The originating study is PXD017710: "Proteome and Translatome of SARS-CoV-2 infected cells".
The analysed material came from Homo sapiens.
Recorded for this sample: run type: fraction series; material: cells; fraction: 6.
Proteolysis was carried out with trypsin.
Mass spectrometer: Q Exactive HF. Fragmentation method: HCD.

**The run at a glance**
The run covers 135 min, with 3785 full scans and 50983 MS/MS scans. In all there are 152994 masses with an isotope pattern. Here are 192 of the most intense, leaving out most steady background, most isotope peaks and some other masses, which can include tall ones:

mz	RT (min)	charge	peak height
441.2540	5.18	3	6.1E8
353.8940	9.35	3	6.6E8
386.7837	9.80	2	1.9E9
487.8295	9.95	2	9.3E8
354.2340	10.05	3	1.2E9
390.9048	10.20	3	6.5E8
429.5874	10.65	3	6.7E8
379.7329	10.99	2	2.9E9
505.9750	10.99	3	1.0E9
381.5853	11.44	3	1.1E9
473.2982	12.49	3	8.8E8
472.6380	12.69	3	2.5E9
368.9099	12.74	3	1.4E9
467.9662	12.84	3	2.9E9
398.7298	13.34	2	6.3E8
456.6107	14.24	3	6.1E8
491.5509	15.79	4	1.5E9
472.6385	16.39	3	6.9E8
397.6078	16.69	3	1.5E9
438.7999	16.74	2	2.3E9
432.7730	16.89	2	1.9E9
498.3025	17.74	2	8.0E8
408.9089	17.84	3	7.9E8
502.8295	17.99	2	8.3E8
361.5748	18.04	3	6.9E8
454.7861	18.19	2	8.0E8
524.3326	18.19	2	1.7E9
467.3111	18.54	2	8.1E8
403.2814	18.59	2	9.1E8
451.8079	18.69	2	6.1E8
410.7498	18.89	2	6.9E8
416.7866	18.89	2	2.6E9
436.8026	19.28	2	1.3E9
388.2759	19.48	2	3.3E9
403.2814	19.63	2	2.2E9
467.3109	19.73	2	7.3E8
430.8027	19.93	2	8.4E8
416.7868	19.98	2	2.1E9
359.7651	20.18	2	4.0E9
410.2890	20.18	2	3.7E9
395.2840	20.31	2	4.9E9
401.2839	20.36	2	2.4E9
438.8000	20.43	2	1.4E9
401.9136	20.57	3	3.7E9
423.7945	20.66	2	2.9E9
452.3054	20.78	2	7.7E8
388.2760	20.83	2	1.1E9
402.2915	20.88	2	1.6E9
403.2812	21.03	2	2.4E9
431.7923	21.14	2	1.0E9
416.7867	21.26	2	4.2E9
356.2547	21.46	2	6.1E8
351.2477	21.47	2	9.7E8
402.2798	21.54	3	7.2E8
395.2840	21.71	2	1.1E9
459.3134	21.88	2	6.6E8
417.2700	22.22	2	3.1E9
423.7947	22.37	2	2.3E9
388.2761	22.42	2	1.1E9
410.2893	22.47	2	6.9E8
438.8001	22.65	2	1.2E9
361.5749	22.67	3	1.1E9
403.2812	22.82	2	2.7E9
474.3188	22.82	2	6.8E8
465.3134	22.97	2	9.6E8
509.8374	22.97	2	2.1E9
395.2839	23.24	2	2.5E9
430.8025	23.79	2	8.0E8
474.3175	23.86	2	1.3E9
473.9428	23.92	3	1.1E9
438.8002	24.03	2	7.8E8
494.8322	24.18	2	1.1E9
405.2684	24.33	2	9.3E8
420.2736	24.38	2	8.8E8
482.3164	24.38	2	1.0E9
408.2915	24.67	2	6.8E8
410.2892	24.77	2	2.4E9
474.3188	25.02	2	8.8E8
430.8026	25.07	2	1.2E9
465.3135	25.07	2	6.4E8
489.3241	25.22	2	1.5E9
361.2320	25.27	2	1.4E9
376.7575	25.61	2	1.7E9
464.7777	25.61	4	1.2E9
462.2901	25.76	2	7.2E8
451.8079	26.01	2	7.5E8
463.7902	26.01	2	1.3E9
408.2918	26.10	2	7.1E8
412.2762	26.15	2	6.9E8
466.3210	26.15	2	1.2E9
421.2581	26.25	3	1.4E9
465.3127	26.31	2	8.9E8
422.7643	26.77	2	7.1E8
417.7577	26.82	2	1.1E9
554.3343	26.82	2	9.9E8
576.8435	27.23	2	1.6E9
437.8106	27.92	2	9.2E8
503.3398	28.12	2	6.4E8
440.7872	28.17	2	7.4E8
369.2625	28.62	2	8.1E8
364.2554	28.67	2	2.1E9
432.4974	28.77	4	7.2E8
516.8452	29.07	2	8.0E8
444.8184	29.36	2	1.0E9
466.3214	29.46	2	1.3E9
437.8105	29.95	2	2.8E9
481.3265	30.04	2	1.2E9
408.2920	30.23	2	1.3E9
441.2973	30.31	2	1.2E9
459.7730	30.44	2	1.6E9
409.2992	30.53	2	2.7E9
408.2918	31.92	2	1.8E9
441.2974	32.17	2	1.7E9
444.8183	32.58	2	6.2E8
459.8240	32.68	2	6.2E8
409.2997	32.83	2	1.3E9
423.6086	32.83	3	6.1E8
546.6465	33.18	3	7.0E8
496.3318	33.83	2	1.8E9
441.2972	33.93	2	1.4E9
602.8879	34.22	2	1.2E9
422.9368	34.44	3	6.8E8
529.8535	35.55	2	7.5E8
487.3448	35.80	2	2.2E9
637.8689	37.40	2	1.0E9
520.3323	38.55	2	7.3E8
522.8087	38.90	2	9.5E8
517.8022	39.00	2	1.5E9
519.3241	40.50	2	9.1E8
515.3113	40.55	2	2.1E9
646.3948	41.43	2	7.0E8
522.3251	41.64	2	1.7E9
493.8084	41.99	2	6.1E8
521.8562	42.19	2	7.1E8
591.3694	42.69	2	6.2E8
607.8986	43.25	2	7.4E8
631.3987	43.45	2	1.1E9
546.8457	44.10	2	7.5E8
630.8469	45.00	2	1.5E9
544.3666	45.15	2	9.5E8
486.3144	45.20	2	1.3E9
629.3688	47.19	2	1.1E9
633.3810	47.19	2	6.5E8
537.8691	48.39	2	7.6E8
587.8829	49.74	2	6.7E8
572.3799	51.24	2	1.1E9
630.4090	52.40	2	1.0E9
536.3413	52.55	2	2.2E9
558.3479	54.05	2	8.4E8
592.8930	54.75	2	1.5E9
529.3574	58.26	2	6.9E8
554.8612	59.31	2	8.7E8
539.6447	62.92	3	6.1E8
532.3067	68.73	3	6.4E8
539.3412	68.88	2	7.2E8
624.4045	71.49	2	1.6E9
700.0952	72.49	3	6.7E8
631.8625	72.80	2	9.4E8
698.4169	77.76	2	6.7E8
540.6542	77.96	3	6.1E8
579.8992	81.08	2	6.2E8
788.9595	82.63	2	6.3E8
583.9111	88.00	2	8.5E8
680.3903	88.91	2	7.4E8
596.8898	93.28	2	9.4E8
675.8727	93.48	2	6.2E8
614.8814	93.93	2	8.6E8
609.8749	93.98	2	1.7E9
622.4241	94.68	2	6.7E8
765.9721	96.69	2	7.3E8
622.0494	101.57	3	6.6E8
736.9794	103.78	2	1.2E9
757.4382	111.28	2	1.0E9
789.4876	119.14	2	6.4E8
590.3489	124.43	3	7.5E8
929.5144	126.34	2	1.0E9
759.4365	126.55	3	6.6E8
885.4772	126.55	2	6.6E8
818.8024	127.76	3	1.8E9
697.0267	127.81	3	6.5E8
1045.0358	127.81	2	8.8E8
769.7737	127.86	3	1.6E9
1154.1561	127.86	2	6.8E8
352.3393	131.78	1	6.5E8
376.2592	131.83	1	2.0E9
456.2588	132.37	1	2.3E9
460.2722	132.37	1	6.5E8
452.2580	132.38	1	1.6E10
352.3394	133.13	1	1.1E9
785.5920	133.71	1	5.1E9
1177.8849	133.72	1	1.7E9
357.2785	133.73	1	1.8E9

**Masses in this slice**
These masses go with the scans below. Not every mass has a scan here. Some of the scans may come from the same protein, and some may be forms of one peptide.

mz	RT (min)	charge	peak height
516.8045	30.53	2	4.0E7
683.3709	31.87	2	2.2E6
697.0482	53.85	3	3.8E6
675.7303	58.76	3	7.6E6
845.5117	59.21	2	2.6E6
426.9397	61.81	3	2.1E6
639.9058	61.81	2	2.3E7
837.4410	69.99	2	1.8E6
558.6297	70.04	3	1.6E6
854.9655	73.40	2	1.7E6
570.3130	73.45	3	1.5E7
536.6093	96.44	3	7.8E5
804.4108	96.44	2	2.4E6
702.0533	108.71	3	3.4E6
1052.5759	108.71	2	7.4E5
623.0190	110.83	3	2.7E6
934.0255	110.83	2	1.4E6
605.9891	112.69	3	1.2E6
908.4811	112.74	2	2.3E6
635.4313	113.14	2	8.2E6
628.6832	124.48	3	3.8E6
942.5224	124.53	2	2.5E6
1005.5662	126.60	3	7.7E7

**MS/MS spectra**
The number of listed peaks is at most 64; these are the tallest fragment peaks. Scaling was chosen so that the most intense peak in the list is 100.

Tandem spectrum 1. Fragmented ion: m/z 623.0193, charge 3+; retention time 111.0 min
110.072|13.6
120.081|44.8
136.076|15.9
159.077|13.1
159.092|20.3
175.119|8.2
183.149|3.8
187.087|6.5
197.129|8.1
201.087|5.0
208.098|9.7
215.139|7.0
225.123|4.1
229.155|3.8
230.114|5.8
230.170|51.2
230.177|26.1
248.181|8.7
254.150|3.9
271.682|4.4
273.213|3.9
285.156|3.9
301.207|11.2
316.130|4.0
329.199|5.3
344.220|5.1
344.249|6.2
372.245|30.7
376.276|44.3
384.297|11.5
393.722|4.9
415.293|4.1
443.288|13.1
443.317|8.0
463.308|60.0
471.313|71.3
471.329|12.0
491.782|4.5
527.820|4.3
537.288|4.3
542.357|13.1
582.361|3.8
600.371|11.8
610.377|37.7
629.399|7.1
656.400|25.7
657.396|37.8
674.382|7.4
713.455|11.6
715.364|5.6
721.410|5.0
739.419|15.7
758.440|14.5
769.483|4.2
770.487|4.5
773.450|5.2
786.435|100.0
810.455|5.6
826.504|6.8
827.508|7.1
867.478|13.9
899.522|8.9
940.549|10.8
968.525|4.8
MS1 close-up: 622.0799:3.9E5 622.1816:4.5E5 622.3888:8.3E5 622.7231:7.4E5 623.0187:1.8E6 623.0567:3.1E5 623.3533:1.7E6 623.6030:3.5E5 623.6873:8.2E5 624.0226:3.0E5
Peak annotations: 376.276 [y1], 463.308 [y2], 610.377 [y3], 739.419 [y4], 810.455 [y5], 867.478 [y6], 968.525 [y7], 301.207 [b1], 372.245 [b2], 471.313 [b3], 657.396 [b4], 786.435 [b5], 899.522 [b6], 721.410 [y4-H2O], 273.213 [a1], 344.249 [a2], 443.317 [a3], 629.399 [a4], 758.440 [a5], 159.077 [TG internal], 197.129 [IT-H2O internal], 201.087 [AE internal], 215.139 [IT internal], 230.114 [TGA internal], 316.130 [WE internal], 120.081 [imm F], 159.092 [imm W], 230.170 [cleaved tag]
Proposed peptides:
* [TMT6plex]-AAVWEITGAEFSK[TMT6plex], probability 99%
Source protein: DNA ligase 3 (LIG3, P49916)

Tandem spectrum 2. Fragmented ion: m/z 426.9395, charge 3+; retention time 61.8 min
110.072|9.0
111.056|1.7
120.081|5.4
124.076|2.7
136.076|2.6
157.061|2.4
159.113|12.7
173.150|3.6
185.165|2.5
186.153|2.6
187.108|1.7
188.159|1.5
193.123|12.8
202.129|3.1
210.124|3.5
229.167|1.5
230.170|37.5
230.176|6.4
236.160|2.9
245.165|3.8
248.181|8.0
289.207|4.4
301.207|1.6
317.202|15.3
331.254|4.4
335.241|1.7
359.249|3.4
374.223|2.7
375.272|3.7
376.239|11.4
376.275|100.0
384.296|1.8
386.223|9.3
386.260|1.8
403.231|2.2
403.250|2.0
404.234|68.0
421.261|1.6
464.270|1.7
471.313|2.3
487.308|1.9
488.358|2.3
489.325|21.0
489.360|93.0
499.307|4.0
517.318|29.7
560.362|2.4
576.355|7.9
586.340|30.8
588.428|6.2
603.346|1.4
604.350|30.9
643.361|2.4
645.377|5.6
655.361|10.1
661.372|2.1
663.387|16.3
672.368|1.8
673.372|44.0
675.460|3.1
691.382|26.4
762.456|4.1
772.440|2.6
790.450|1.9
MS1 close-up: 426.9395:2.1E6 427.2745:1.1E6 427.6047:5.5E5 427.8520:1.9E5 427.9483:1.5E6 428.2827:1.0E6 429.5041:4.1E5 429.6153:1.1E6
Peak annotations: 376.275 [y1], 489.360 [y2], 588.428 [y3], 675.460 [y4], 317.202 [b1], 404.234 [b2], 517.318 [b3], 604.350 [b4], 691.382 [b5], 790.450 [b6], 359.249 [y1-NH3], 386.223 [b2-H2O], 499.307 [b3-H2O], 586.340 [b4-H2O], 673.372 [b5-H2O], 772.440 [b6-H2O], 289.207 [a1], 376.239 [a2], 489.325 [a3], 576.355 [a4], 663.387 [a5], 762.456 [a6], 421.261 [parent-NH3+++], 159.113 [SV-CO internal], 187.108 [SV internal], 230.170 [cleaved tag]
Proposed peptides:
* [TMT6plex]-SSISSVLK[TMT6plex], probability 99%
Source protein: RNA-binding protein FXR1 (FXR1, P51114) (or a close relative)

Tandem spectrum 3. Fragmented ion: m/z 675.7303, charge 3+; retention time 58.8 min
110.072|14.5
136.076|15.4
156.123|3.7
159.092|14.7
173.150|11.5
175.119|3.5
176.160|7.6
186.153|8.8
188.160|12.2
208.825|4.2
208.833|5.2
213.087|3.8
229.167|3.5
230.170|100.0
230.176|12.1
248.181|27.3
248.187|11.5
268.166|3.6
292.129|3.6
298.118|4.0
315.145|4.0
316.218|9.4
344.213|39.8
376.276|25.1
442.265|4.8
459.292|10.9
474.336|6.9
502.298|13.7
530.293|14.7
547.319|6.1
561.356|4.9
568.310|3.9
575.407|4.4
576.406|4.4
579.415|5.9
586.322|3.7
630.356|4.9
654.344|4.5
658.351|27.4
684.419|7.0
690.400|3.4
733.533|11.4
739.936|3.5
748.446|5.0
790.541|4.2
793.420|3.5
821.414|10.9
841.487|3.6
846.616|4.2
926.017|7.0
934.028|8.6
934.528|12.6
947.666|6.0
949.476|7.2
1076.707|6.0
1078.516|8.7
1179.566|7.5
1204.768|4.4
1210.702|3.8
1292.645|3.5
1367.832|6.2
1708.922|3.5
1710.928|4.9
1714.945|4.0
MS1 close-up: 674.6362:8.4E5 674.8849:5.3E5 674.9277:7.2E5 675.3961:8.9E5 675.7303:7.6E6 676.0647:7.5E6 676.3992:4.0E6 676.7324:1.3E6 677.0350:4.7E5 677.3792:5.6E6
Peak annotations: 376.276 [y1], 733.533 [y2], 846.616 [y3], 947.666 [y4], 474.336 [y4++], 1076.707 [y5], 1204.768 [y6], 1367.832 [y7], 684.419 [y7++], 748.446 [y8++], 841.487 [y9++], 344.213 [b1], 530.293 [b2], 658.351 [b3], 821.414 [b4], 949.476 [b5], 1078.516 [b6], 1179.566 [b7], 1292.645 [b8], 739.936 [y8-NH3++], 316.218 [a1], 502.298 [a2], 630.356 [a3], 793.420 [a4], 292.129 [QY internal], 315.145 [WQ internal], 136.076 [imm Y], 159.092 [imm W], 230.170 [cleaved tag]
Proposed peptides:
* [TMT6plex]-NWQYQETIK[TMT6plex]K[TMT6plex], probability 99%
Source protein: 26S proteasome non-ATPase regulatory subunit 6 (PSMD6, Q15008)

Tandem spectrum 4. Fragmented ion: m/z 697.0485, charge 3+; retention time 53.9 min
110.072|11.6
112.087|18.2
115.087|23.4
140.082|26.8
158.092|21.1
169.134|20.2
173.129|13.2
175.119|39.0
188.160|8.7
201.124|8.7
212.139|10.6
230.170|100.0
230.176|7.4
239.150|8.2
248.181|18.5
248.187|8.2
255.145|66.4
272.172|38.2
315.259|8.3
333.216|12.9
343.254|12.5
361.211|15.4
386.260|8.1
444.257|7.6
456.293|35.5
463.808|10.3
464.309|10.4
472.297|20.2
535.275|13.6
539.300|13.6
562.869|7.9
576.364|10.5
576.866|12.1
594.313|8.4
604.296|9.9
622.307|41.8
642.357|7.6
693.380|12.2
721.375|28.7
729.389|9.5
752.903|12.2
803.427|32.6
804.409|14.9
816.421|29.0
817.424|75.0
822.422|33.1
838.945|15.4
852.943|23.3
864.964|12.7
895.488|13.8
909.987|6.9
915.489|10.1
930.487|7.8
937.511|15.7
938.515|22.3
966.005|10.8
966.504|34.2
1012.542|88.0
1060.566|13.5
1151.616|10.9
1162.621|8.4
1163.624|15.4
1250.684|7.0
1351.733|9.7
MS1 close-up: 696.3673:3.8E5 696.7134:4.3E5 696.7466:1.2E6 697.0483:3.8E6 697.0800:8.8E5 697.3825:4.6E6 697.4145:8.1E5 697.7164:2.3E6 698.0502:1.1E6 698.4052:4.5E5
Peak annotations: 175.119 [y1], 272.172 [y2], 456.293 [y4], 642.357 [y6], 729.389 [y7], 816.421 [y8], 915.489 [y9], 1012.542 [y10], 864.964 [y17++], 361.211 [b1], 535.275 [b3], 622.307 [b4], 721.375 [b5], 822.422 [b6], 539.300 [b8++], 752.903 [b13++], 817.424 [b14++], 852.943 [b15++], 158.092 [y1-NH3], 255.145 [y2-NH3], 1151.616 [y11-NH3], 1250.684 [y12-NH3], 1351.733 [y13-NH3], 604.296 [b4-H2O], 804.409 [b6-H2O], 1060.566 [b8-NH3], 333.216 [a1], 594.313 [a4], 693.380 [a5], 173.129 [VT-CO internal], 201.124 [VT internal], 112.087 [imm R-NH3], 230.170 [cleaved tag]
Proposed peptides:
* [TMT6plex]-MSSSVTVRPVSSGEALPR, probability 99%
Source protein: Beta/gamma crystallin domain-containing protein 2 (CRYBG2, Q8N1P7)

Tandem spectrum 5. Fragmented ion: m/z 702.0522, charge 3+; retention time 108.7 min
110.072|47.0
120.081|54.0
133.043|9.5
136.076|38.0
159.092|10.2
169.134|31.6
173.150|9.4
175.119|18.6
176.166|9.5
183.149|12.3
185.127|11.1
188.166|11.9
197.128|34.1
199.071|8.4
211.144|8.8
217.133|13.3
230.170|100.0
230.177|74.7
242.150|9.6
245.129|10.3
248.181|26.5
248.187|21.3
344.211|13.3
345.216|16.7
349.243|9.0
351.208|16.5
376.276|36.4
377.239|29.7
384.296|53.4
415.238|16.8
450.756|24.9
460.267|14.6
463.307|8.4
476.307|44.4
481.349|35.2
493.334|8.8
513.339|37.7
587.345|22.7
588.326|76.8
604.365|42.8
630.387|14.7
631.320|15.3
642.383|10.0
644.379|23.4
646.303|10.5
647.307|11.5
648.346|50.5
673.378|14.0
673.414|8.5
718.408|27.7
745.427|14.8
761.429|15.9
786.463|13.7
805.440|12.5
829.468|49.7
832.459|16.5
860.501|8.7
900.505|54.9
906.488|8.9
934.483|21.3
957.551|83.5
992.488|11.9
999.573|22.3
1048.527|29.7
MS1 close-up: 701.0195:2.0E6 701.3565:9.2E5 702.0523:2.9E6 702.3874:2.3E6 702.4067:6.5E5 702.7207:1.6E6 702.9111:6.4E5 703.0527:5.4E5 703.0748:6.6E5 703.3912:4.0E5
Peak annotations: 175.119 [y1], 648.346 [y5], 761.429 [y6], 860.501 [y7], 957.551 [y8], 377.239 [b1], 476.307 [b2], 604.365 [b3], 718.408 [b4], 805.440 [b5], 934.483 [b6], 1048.527 [b7], 631.320 [y5-NH3], 587.345 [b3-NH3], 349.243 [a1], 906.488 [a6], 120.081 [imm F], 230.170 [cleaved tag]
Proposed peptides:
* [TMT6plex]-FVQNSENVPVLPFTQR, probability 99%
Source protein: Beta/gamma crystallin domain-containing protein 2 (CRYBG2, Q8N1P7)

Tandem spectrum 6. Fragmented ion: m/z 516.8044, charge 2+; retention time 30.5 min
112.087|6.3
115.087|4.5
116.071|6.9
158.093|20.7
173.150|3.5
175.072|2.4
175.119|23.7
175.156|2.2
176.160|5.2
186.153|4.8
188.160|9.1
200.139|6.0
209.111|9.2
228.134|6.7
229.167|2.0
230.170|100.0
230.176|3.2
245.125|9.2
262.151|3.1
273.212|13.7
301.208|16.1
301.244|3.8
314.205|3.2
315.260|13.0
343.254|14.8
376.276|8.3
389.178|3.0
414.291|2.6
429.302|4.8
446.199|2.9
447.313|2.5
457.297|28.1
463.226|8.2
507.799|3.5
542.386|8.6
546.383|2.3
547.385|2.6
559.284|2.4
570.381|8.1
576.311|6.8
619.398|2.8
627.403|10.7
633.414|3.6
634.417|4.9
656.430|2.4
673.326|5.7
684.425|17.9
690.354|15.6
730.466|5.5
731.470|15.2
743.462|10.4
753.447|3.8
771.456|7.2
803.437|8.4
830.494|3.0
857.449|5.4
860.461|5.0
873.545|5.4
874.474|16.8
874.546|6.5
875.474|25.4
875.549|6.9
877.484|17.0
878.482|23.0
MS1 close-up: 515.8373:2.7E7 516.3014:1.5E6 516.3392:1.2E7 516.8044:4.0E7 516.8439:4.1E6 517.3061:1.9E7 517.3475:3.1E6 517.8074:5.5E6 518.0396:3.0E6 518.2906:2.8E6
Peak annotations: 175.119 [y1], 262.151 [y2], 463.226 [y5], 576.311 [y6], 690.354 [y7], 343.254 [b1], 457.297 [b2], 570.381 [b3], 627.403 [b4], 684.425 [b5], 771.456 [b6], 158.093 [y1-NH3], 245.125 [y2-NH3], 389.178 [y4-NH3], 446.199 [y5-NH3], 559.284 [y6-NH3], 673.326 [y7-NH3], 753.447 [b6-H2O], 315.260 [a1], 429.302 [a2], 542.386 [a3], 656.430 [a5], 743.462 [a6], 507.799 [parent-H2O++], 228.134 [LGG internal], 112.087 [imm R-NH3], 230.170 [cleaved tag]
Proposed peptides:
* [TMT6plex]-LNLGGSSR, probability 99%
Source protein: Gasdermin-E (GSDME, O60443)

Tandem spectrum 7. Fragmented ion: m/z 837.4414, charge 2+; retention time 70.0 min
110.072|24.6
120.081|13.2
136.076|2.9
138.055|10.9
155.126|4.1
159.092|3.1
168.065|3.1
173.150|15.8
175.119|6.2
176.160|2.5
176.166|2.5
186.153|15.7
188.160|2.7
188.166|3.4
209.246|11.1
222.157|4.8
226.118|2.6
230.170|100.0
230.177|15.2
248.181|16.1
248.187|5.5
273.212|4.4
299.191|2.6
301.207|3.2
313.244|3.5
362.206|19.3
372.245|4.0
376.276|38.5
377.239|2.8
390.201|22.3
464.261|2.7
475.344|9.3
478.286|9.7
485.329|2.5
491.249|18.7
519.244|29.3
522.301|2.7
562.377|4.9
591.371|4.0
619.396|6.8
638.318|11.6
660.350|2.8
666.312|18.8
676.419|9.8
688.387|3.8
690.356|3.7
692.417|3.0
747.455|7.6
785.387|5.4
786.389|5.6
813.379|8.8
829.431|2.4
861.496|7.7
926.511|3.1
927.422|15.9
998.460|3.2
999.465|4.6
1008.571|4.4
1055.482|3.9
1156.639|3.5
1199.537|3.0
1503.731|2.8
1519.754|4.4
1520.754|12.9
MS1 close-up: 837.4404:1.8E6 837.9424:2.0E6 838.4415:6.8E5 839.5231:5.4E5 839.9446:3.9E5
Peak annotations: 376.276 [y1], 475.344 [y2], 562.377 [y3], 619.396 [y4], 676.419 [y5], 747.455 [y6], 861.496 [y7], 1008.571 [y8], 390.201 [b1], 519.244 [b2], 666.312 [b3], 813.379 [b4], 927.422 [b5], 998.460 [b6], 1055.482 [b7], 1199.537 [b9], 362.206 [a1], 491.249 [a2], 638.318 [a3], 785.387 [a4], 120.081 [imm F], 230.170 [cleaved tag]
Proposed peptides:
* [TMT6plex]-C[Carbamidomethyl]EFFNAGGSVK[TMT6plex], probability 99%
Source protein: Cystathionine beta-synthase (CBS, P35520)

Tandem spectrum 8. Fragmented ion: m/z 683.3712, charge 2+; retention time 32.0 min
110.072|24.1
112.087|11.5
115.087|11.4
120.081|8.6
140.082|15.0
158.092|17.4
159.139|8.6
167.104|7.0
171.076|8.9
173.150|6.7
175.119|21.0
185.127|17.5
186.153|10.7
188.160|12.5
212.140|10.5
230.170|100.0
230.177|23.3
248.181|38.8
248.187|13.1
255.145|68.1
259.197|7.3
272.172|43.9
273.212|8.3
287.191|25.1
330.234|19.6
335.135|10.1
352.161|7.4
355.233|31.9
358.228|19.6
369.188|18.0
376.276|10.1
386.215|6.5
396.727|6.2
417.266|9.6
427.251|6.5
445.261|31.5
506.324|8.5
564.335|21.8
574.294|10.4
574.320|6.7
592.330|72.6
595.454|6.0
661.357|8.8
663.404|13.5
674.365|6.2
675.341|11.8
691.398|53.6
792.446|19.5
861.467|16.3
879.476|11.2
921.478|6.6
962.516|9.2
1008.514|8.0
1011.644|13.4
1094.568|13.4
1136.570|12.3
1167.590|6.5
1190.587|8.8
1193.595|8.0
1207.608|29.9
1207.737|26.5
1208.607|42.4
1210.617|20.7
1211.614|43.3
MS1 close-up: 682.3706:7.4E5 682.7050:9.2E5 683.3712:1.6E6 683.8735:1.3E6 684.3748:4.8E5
Peak annotations: 175.119 [y1], 272.172 [y2], 386.215 [y3], 574.294 [y5], 675.341 [y6], 921.478 [y8], 1008.514 [y9], 287.191 [b1], 358.228 [b2], 445.261 [b3], 592.330 [b4], 691.398 [b5], 792.446 [b6], 879.476 [b7], 1094.568 [b9], 158.092 [y1-NH3], 255.145 [y2-NH3], 369.188 [y3-NH3], 427.251 [b3-H2O], 574.320 [b4-H2O], 861.467 [b7-H2O], 962.516 [b8-H2O], 259.197 [a1], 330.234 [a2], 417.266 [a3], 564.335 [a4], 663.404 [a5], 674.365 [parent-H2O++], 112.087 [imm R-NH3], 120.081 [imm F], 230.170 [cleaved tag]
Proposed peptides:
* [TMT6plex]-GASFVTSTNPR, probability 99%
Source protein: DNA ligase 3 (LIG3, P49916)

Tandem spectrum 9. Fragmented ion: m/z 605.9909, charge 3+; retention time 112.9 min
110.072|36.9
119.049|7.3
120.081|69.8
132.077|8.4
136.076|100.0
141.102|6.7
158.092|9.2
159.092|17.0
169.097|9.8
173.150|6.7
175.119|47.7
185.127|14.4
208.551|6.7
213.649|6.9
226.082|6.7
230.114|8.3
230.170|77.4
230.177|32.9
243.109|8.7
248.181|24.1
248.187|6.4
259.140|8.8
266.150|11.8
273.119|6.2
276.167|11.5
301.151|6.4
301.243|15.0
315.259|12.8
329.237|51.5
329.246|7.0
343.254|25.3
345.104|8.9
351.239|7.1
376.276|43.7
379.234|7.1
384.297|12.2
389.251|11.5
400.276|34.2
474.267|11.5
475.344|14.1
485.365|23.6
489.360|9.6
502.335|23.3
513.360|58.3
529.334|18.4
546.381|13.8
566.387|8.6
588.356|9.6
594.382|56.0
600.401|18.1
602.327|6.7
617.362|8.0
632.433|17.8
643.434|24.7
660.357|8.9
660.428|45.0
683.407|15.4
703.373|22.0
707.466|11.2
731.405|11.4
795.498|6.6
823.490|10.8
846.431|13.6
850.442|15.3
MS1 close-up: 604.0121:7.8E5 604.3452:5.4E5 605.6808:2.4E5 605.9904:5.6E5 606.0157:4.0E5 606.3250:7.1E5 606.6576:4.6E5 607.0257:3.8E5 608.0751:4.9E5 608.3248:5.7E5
Peak annotations: 175.119 [y1], 276.167 [y2], 389.251 [y3], 502.335 [y4], 617.362 [y5], 731.405 [y6], 846.431 [y7], 343.254 [b1], 400.276 [b2], 513.360 [b3], 660.428 [b4], 823.490 [b5], 158.092 [y1-NH3], 259.140 [y2-NH3], 315.259 [a1], 485.365 [a3], 632.433 [a4], 795.498 [a5], 345.104 [DND internal], 120.081 [imm F], 136.076 [imm Y], 230.170 [cleaved tag]
Proposed peptides:
* [TMT6plex]-IGLFYM[Oxidation]DNDLITR, probability 99%
Source protein: 26S proteasome non-ATPase regulatory subunit 6 (PSMD6, Q15008)

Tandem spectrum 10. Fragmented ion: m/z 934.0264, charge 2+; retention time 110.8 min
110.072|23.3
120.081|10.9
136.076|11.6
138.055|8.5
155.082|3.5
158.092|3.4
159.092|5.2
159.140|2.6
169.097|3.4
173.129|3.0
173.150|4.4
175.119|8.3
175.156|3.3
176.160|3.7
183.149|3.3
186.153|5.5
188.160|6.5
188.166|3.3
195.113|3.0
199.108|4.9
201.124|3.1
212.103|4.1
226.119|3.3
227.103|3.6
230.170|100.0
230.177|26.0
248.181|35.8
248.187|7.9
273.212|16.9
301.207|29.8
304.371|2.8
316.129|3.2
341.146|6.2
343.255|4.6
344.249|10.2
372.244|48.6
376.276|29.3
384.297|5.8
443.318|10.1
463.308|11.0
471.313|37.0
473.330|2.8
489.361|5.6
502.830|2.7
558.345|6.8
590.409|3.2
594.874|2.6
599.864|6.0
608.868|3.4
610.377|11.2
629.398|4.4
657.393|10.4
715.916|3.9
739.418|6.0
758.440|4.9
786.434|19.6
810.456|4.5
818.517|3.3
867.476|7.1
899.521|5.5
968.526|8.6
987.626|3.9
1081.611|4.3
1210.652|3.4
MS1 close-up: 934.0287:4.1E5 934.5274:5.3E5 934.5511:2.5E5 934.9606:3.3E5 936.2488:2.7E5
Same neutral mass as scan 1, in a different charge state and at about the same time. Recurring here: scan 1's b6, y1, y2, y3, y4, y5, y6 and y7.
Peak annotations: 376.276 [y1], 463.308 [y2], 610.377 [y3], 739.418 [y4], 810.456 [y5], 867.476 [y6], 968.526 [y7], 1081.611 [y8], 1210.652 [y9], 301.207 [b1], 372.244 [b2], 471.313 [b3], 657.393 [b4], 786.434 [b5], 899.521 [b6], 273.212 [a1], 344.249 [a2], 443.318 [a3], 629.398 [a4], 758.440 [a5], 316.129 [WE internal], 120.081 [imm F], 159.092 [imm W], 230.170 [cleaved tag]
Proposed peptides:
* [TMT6plex]-AAVWEITGAEFSK[TMT6plex], probability 99%
Source protein: DNA ligase 3 (LIG3, P49916)

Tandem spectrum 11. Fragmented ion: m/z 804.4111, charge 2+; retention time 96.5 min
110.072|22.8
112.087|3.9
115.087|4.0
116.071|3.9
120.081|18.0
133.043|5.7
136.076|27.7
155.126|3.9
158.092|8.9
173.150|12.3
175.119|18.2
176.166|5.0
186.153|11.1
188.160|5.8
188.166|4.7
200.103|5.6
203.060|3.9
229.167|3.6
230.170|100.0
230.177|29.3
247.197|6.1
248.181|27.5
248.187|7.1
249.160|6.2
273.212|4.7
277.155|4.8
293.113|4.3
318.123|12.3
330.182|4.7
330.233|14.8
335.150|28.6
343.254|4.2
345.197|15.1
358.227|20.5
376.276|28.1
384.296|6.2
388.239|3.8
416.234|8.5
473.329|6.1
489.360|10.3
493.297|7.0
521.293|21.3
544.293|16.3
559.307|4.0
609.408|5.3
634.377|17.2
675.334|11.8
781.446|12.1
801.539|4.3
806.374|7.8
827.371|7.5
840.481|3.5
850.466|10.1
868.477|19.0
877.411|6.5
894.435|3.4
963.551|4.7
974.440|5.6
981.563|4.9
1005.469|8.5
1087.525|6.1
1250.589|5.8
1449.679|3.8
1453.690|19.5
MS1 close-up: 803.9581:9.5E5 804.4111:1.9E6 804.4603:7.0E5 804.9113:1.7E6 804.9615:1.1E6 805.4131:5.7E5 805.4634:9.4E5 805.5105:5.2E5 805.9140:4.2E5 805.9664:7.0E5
Peak annotations: 175.119 [y1], 335.150 [y2], 827.371 [y6], 974.440 [y7], 1087.525 [y8], 1250.589 [y9], 358.227 [b1], 521.293 [b2], 634.377 [b3], 781.446 [b4], 868.477 [b5], 981.563 [b6], 158.092 [y1-NH3], 318.123 [y2-NH3], 850.466 [b5-H2O], 963.551 [b6-H2O], 330.233 [a1], 493.297 [a2], 840.481 [a5], 112.087 [imm R-NH3], 120.081 [imm F], 133.043 [imm C(cam)], 136.076 [imm Y], 230.170 [cleaved tag]
Proposed peptides:
* [TMT6plex]-QYLFSLYEC[Carbamidomethyl]R, probability 99%
Source protein: 26S proteasome non-ATPase regulatory subunit 6 (PSMD6, Q15008)

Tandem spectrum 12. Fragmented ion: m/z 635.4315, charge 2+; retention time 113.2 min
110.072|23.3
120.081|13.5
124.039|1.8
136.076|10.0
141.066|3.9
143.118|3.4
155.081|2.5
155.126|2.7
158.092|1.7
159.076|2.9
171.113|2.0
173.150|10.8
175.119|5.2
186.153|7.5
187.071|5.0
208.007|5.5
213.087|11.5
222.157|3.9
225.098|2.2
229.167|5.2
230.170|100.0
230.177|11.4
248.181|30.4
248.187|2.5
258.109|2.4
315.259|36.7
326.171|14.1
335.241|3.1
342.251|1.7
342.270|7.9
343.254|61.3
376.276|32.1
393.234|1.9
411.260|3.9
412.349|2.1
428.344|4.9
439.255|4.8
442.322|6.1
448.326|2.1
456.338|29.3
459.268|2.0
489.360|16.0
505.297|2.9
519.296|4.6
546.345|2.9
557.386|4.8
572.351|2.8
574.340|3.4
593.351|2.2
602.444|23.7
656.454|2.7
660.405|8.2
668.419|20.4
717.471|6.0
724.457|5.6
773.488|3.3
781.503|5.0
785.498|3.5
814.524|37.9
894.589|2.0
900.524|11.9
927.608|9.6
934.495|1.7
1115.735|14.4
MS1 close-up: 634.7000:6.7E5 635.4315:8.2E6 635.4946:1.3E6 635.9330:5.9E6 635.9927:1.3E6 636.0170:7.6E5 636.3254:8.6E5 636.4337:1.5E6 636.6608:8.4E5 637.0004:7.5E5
Peak annotations: 376.276 [y1], 489.360 [y2], 602.444 [y3], 717.471 [y4], 814.524 [y5], 927.608 [y6], 343.254 [b1], 456.338 [b2], 668.419 [b4], 781.503 [b5], 894.589 [b6], 315.259 [a1], 428.344 [a2], 213.087 [PD internal], 326.171 [LPD internal], 439.255 [LPDI internal], 230.170 [cleaved tag]
Proposed peptides:
* [TMT6plex]-ILPDILK[TMT6plex], probability 99%
Source protein: Cystathionine beta-synthase (CBS, P35520)

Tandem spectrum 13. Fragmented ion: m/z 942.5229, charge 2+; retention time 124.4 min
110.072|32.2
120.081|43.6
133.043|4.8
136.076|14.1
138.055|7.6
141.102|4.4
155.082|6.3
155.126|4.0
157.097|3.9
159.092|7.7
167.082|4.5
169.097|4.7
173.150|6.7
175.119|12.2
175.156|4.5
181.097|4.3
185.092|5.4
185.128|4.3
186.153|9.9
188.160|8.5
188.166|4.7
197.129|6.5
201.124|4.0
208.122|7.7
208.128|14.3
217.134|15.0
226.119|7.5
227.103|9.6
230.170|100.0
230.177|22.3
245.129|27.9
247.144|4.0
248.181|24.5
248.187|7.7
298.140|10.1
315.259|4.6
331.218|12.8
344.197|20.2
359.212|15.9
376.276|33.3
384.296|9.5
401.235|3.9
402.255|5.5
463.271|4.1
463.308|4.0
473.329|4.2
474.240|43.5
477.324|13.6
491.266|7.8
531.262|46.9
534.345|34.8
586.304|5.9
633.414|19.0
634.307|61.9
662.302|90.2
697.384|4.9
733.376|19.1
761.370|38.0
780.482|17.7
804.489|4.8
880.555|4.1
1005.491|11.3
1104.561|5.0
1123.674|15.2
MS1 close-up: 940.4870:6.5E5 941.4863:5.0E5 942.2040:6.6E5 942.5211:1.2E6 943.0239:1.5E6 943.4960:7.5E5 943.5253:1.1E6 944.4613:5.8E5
Peak annotations: 376.276 [y1], 477.324 [y2], 534.345 [y3], 633.414 [y4], 780.482 [y5], 1123.674 [y8], 359.212 [b1], 474.240 [b2], 531.262 [b3], 662.302 [b4], 761.370 [b5], 1005.491 [b7], 1104.561 [b8], 331.218 [a1], 634.307 [a4], 733.376 [a5], 157.097 [VG internal], 197.129 [VP internal], 217.134 [PF-CO internal], 245.129 [PF internal], 247.144 [FV internal], 344.197 [VPF internal], 491.266 [PFVF internal], 120.081 [imm F], 230.170 [cleaved tag]
Proposed peptides:
* [TMT6plex]-EDGMVPFVFVGTK[TMT6plex], probability 99%
Source protein: RNA-binding protein FXR1 (FXR1, P51114)

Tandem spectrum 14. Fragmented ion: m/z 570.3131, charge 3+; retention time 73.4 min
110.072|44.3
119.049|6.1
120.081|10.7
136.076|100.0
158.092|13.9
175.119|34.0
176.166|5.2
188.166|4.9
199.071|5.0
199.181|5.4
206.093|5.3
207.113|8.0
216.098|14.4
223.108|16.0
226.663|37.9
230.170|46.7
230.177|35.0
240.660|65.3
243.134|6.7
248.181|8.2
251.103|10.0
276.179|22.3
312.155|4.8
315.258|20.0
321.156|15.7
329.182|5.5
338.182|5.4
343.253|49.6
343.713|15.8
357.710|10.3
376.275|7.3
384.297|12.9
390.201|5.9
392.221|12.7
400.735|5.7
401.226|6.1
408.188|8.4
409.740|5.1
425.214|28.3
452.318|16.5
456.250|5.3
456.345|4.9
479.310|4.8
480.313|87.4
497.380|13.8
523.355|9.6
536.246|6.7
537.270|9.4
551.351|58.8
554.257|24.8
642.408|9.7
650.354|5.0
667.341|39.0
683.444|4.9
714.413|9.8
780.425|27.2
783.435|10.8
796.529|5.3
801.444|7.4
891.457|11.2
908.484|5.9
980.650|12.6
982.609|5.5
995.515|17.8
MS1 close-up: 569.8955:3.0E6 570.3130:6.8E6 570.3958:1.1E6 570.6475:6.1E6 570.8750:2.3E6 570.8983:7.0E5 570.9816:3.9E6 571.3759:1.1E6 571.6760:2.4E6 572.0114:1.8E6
Peak annotations: 175.119 [y1], 338.182 [y2], 425.214 [y3], 554.257 [y4], 667.341 [y5], 780.425 [y6], 908.484 [y7], 995.515 [y8], 343.253 [b1], 480.313 [b2], 240.660 [b2++], 551.351 [b3], 276.179 [b3++], 714.413 [b4], 357.710 [b4++], 801.444 [b5], 401.226 [b5++], 158.092 [y1-NH3], 321.156 [y2-NH3], 408.188 [y3-NH3], 536.246 [y4-H2O], 891.457 [y7-NH3], 783.435 [b5-H2O], 392.221 [b5-H2O++], 456.250 [b6-H2O++], 315.258 [a1], 452.318 [a2], 523.355 [a3], 216.098 [SQ internal], 223.108 [YS-CO internal], 243.134 [LE internal], 251.103 [YS internal], 329.182 [SQL internal], 110.072 [imm H], 136.076 [imm Y], 230.170 [cleaved tag]
Proposed peptides:
* [TMT6plex]-IHAYSQLLESYR, probability 99%
Source protein: 26S proteasome non-ATPase regulatory subunit 6 (PSMD6, Q15008)

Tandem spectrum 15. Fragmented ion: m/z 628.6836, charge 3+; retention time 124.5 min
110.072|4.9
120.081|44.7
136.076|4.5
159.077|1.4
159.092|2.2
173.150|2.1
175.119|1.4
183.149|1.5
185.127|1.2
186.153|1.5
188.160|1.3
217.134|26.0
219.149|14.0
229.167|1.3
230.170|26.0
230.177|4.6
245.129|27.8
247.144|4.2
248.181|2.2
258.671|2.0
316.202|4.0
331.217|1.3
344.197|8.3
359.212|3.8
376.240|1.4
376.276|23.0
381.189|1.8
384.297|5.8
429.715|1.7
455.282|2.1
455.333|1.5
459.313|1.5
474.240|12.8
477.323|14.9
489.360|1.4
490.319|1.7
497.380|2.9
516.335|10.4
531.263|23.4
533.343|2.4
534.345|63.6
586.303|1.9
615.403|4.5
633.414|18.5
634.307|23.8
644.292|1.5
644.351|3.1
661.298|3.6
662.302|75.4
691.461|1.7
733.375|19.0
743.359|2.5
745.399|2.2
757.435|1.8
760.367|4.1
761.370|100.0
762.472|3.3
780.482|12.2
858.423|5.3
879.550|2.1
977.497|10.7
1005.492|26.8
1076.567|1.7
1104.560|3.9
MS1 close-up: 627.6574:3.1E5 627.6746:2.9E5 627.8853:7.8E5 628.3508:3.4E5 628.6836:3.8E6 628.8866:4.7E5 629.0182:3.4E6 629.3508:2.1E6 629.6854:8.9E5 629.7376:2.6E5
Same neutral mass as scan 13, in a different charge state and at about the same time. The peaks in common include scan 13's b5, b7, b8, y1, y2, y3, y4 and y5.
Peak annotations: 376.276 [y1], 477.323 [y2], 534.345 [y3], 633.414 [y4], 780.482 [y5], 879.550 [y6], 359.212 [b1], 474.240 [b2], 531.263 [b3], 662.302 [b4], 761.370 [b5], 858.423 [b6], 1005.492 [b7], 1104.560 [b8], 459.313 [y2-H2O], 516.335 [y3-H2O], 258.671 [y3-H2O++], 615.403 [y4-H2O], 762.472 [y5-H2O], 644.292 [b4-H2O], 743.359 [b5-H2O], 331.217 [a1], 634.307 [a4], 733.375 [a5], 977.497 [a7], 1076.567 [a8], 159.077 [GT internal], 217.134 [PF-CO internal], 219.149 [FV-CO internal], 245.129 [PF internal], 247.144 [FV internal], 344.197 [VPF internal], 120.081 [imm F], 230.170 [cleaved tag]
Proposed peptides:
* [TMT6plex]-EDGMVPFVFVGTK[TMT6plex], probability 99%
Source protein: RNA-binding protein FXR1 (FXR1, P51114)

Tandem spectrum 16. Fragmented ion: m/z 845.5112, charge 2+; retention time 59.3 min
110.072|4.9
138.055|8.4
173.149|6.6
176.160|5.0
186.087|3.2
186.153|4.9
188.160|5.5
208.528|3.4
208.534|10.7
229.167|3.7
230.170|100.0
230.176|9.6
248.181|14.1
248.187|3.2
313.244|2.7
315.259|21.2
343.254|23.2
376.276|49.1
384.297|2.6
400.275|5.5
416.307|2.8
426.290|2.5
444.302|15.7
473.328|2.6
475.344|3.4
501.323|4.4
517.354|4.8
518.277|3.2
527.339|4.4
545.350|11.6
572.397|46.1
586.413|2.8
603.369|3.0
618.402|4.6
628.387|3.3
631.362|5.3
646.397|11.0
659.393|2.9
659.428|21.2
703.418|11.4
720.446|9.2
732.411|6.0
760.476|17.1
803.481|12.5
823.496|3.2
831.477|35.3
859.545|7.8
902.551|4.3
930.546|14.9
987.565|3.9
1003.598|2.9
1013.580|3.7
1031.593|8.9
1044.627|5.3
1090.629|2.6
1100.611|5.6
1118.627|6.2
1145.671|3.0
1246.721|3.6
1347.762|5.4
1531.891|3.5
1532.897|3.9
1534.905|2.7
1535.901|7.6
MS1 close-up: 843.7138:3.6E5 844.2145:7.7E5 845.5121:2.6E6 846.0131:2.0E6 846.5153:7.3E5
Peak annotations: 376.276 [y1], 475.344 [y2], 572.397 [y3], 659.428 [y4], 760.476 [y5], 859.545 [y6], 1044.627 [y8], 1145.671 [y9], 1246.721 [y10], 1347.762 [y11], 343.254 [b1], 444.302 [b2], 545.350 [b3], 646.397 [b4], 703.418 [b5], 831.477 [b6], 930.546 [b7], 1031.593 [b8], 1118.627 [b9], 426.290 [b2-H2O], 527.339 [b3-H2O], 628.387 [b4-H2O], 1013.580 [b8-H2O], 1100.611 [b9-H2O], 315.259 [a1], 416.307 [a2], 517.354 [a3], 618.402 [a4], 803.481 [a6], 902.551 [a7], 1003.598 [a8], 1090.629 [a9], 186.087 [GQ internal], 230.170 [cleaved tag]
Proposed peptides:
* [TMT6plex]-LTTTGQVTSPVK[TMT6plex], probability 99%
Source protein: DNA ligase 3 (LIG3, P49916)

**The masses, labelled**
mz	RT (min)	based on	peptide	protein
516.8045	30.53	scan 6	[TMT6plex]-LNLGGSSR	GSDME
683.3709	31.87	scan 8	[TMT6plex]-GASFVTSTNPR	LIG3
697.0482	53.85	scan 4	[TMT6plex]-MSSSVTVRPVSSGEALPR	CRYBG2
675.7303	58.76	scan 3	[TMT6plex]-NWQYQETIK[TMT6plex]K[TMT6plex]	PSMD6
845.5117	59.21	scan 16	[TMT6plex]-LTTTGQVTSPVK[TMT6plex]	LIG3
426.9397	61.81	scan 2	[TMT6plex]-SSISSVLK[TMT6plex]	FXR1 (or a close relative)
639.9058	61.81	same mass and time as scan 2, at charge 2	[TMT6plex]-SSISSVLK[TMT6plex]	FXR1 (or a close relative)
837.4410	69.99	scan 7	[TMT6plex]-C[Carbamidomethyl]EFFNAGGSVK[TMT6plex]	CBS
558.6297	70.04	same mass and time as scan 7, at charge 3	[TMT6plex]-C[Carbamidomethyl]EFFNAGGSVK[TMT6plex]	CBS
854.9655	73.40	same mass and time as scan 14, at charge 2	[TMT6plex]-IHAYSQLLESYR	PSMD6
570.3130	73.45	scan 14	[TMT6plex]-IHAYSQLLESYR	PSMD6
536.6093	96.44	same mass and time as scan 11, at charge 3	[TMT6plex]-QYLFSLYEC[Carbamidomethyl]R	PSMD6
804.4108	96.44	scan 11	[TMT6plex]-QYLFSLYEC[Carbamidomethyl]R	PSMD6
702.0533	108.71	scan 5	[TMT6plex]-FVQNSENVPVLPFTQR	CRYBG2
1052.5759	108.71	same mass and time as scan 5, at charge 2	[TMT6plex]-FVQNSENVPVLPFTQR	CRYBG2
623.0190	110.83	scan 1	[TMT6plex]-AAVWEITGAEFSK[TMT6plex]	LIG3
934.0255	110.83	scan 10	[TMT6plex]-AAVWEITGAEFSK[TMT6plex]	LIG3
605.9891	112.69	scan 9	[TMT6plex]-IGLFYM[Oxidation]DNDLITR	PSMD6
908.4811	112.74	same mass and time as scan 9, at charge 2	[TMT6plex]-IGLFYM[Oxidation]DNDLITR	PSMD6
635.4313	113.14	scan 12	[TMT6plex]-ILPDILK[TMT6plex]	CBS
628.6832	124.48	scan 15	[TMT6plex]-EDGMVPFVFVGTK[TMT6plex]	FXR1
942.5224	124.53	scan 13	[TMT6plex]-EDGMVPFVFVGTK[TMT6plex]	FXR1
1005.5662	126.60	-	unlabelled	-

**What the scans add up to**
- Scans 1, 8, 10 and 16: 3 peptides of DNA ligase 3 (LIG3, P49916). These scans cover residues 202-224 and 779-791 of its 1009 residues.
- Scans 2, 13 and 15: 2 peptides of RNA-binding protein FXR1 (FXR1, P51114). These scans cover residues 329-341 and 463-470 of its 621 residues. 1 of the peptides could also come from a close relative.
- Scans 3, 9, 11 and 14: 4 peptides of 26S proteasome non-ATPase regulatory subunit 6 (PSMD6, Q15008). These scans cover residues 147-159, 258-267, 301-312 and 363-372 of its 389 residues.
- Scans 4 and 5: 2 peptides of Beta/gamma crystallin domain-containing protein 2 (CRYBG2, Q8N1P7). These scans cover residues 192-209 and 446-461 of its 1661 residues.
- Scans 7 and 12: 2 peptides of Cystathionine beta-synthase (CBS, P35520). These scans cover residues 76-82 and 109-119 of its 551 residues.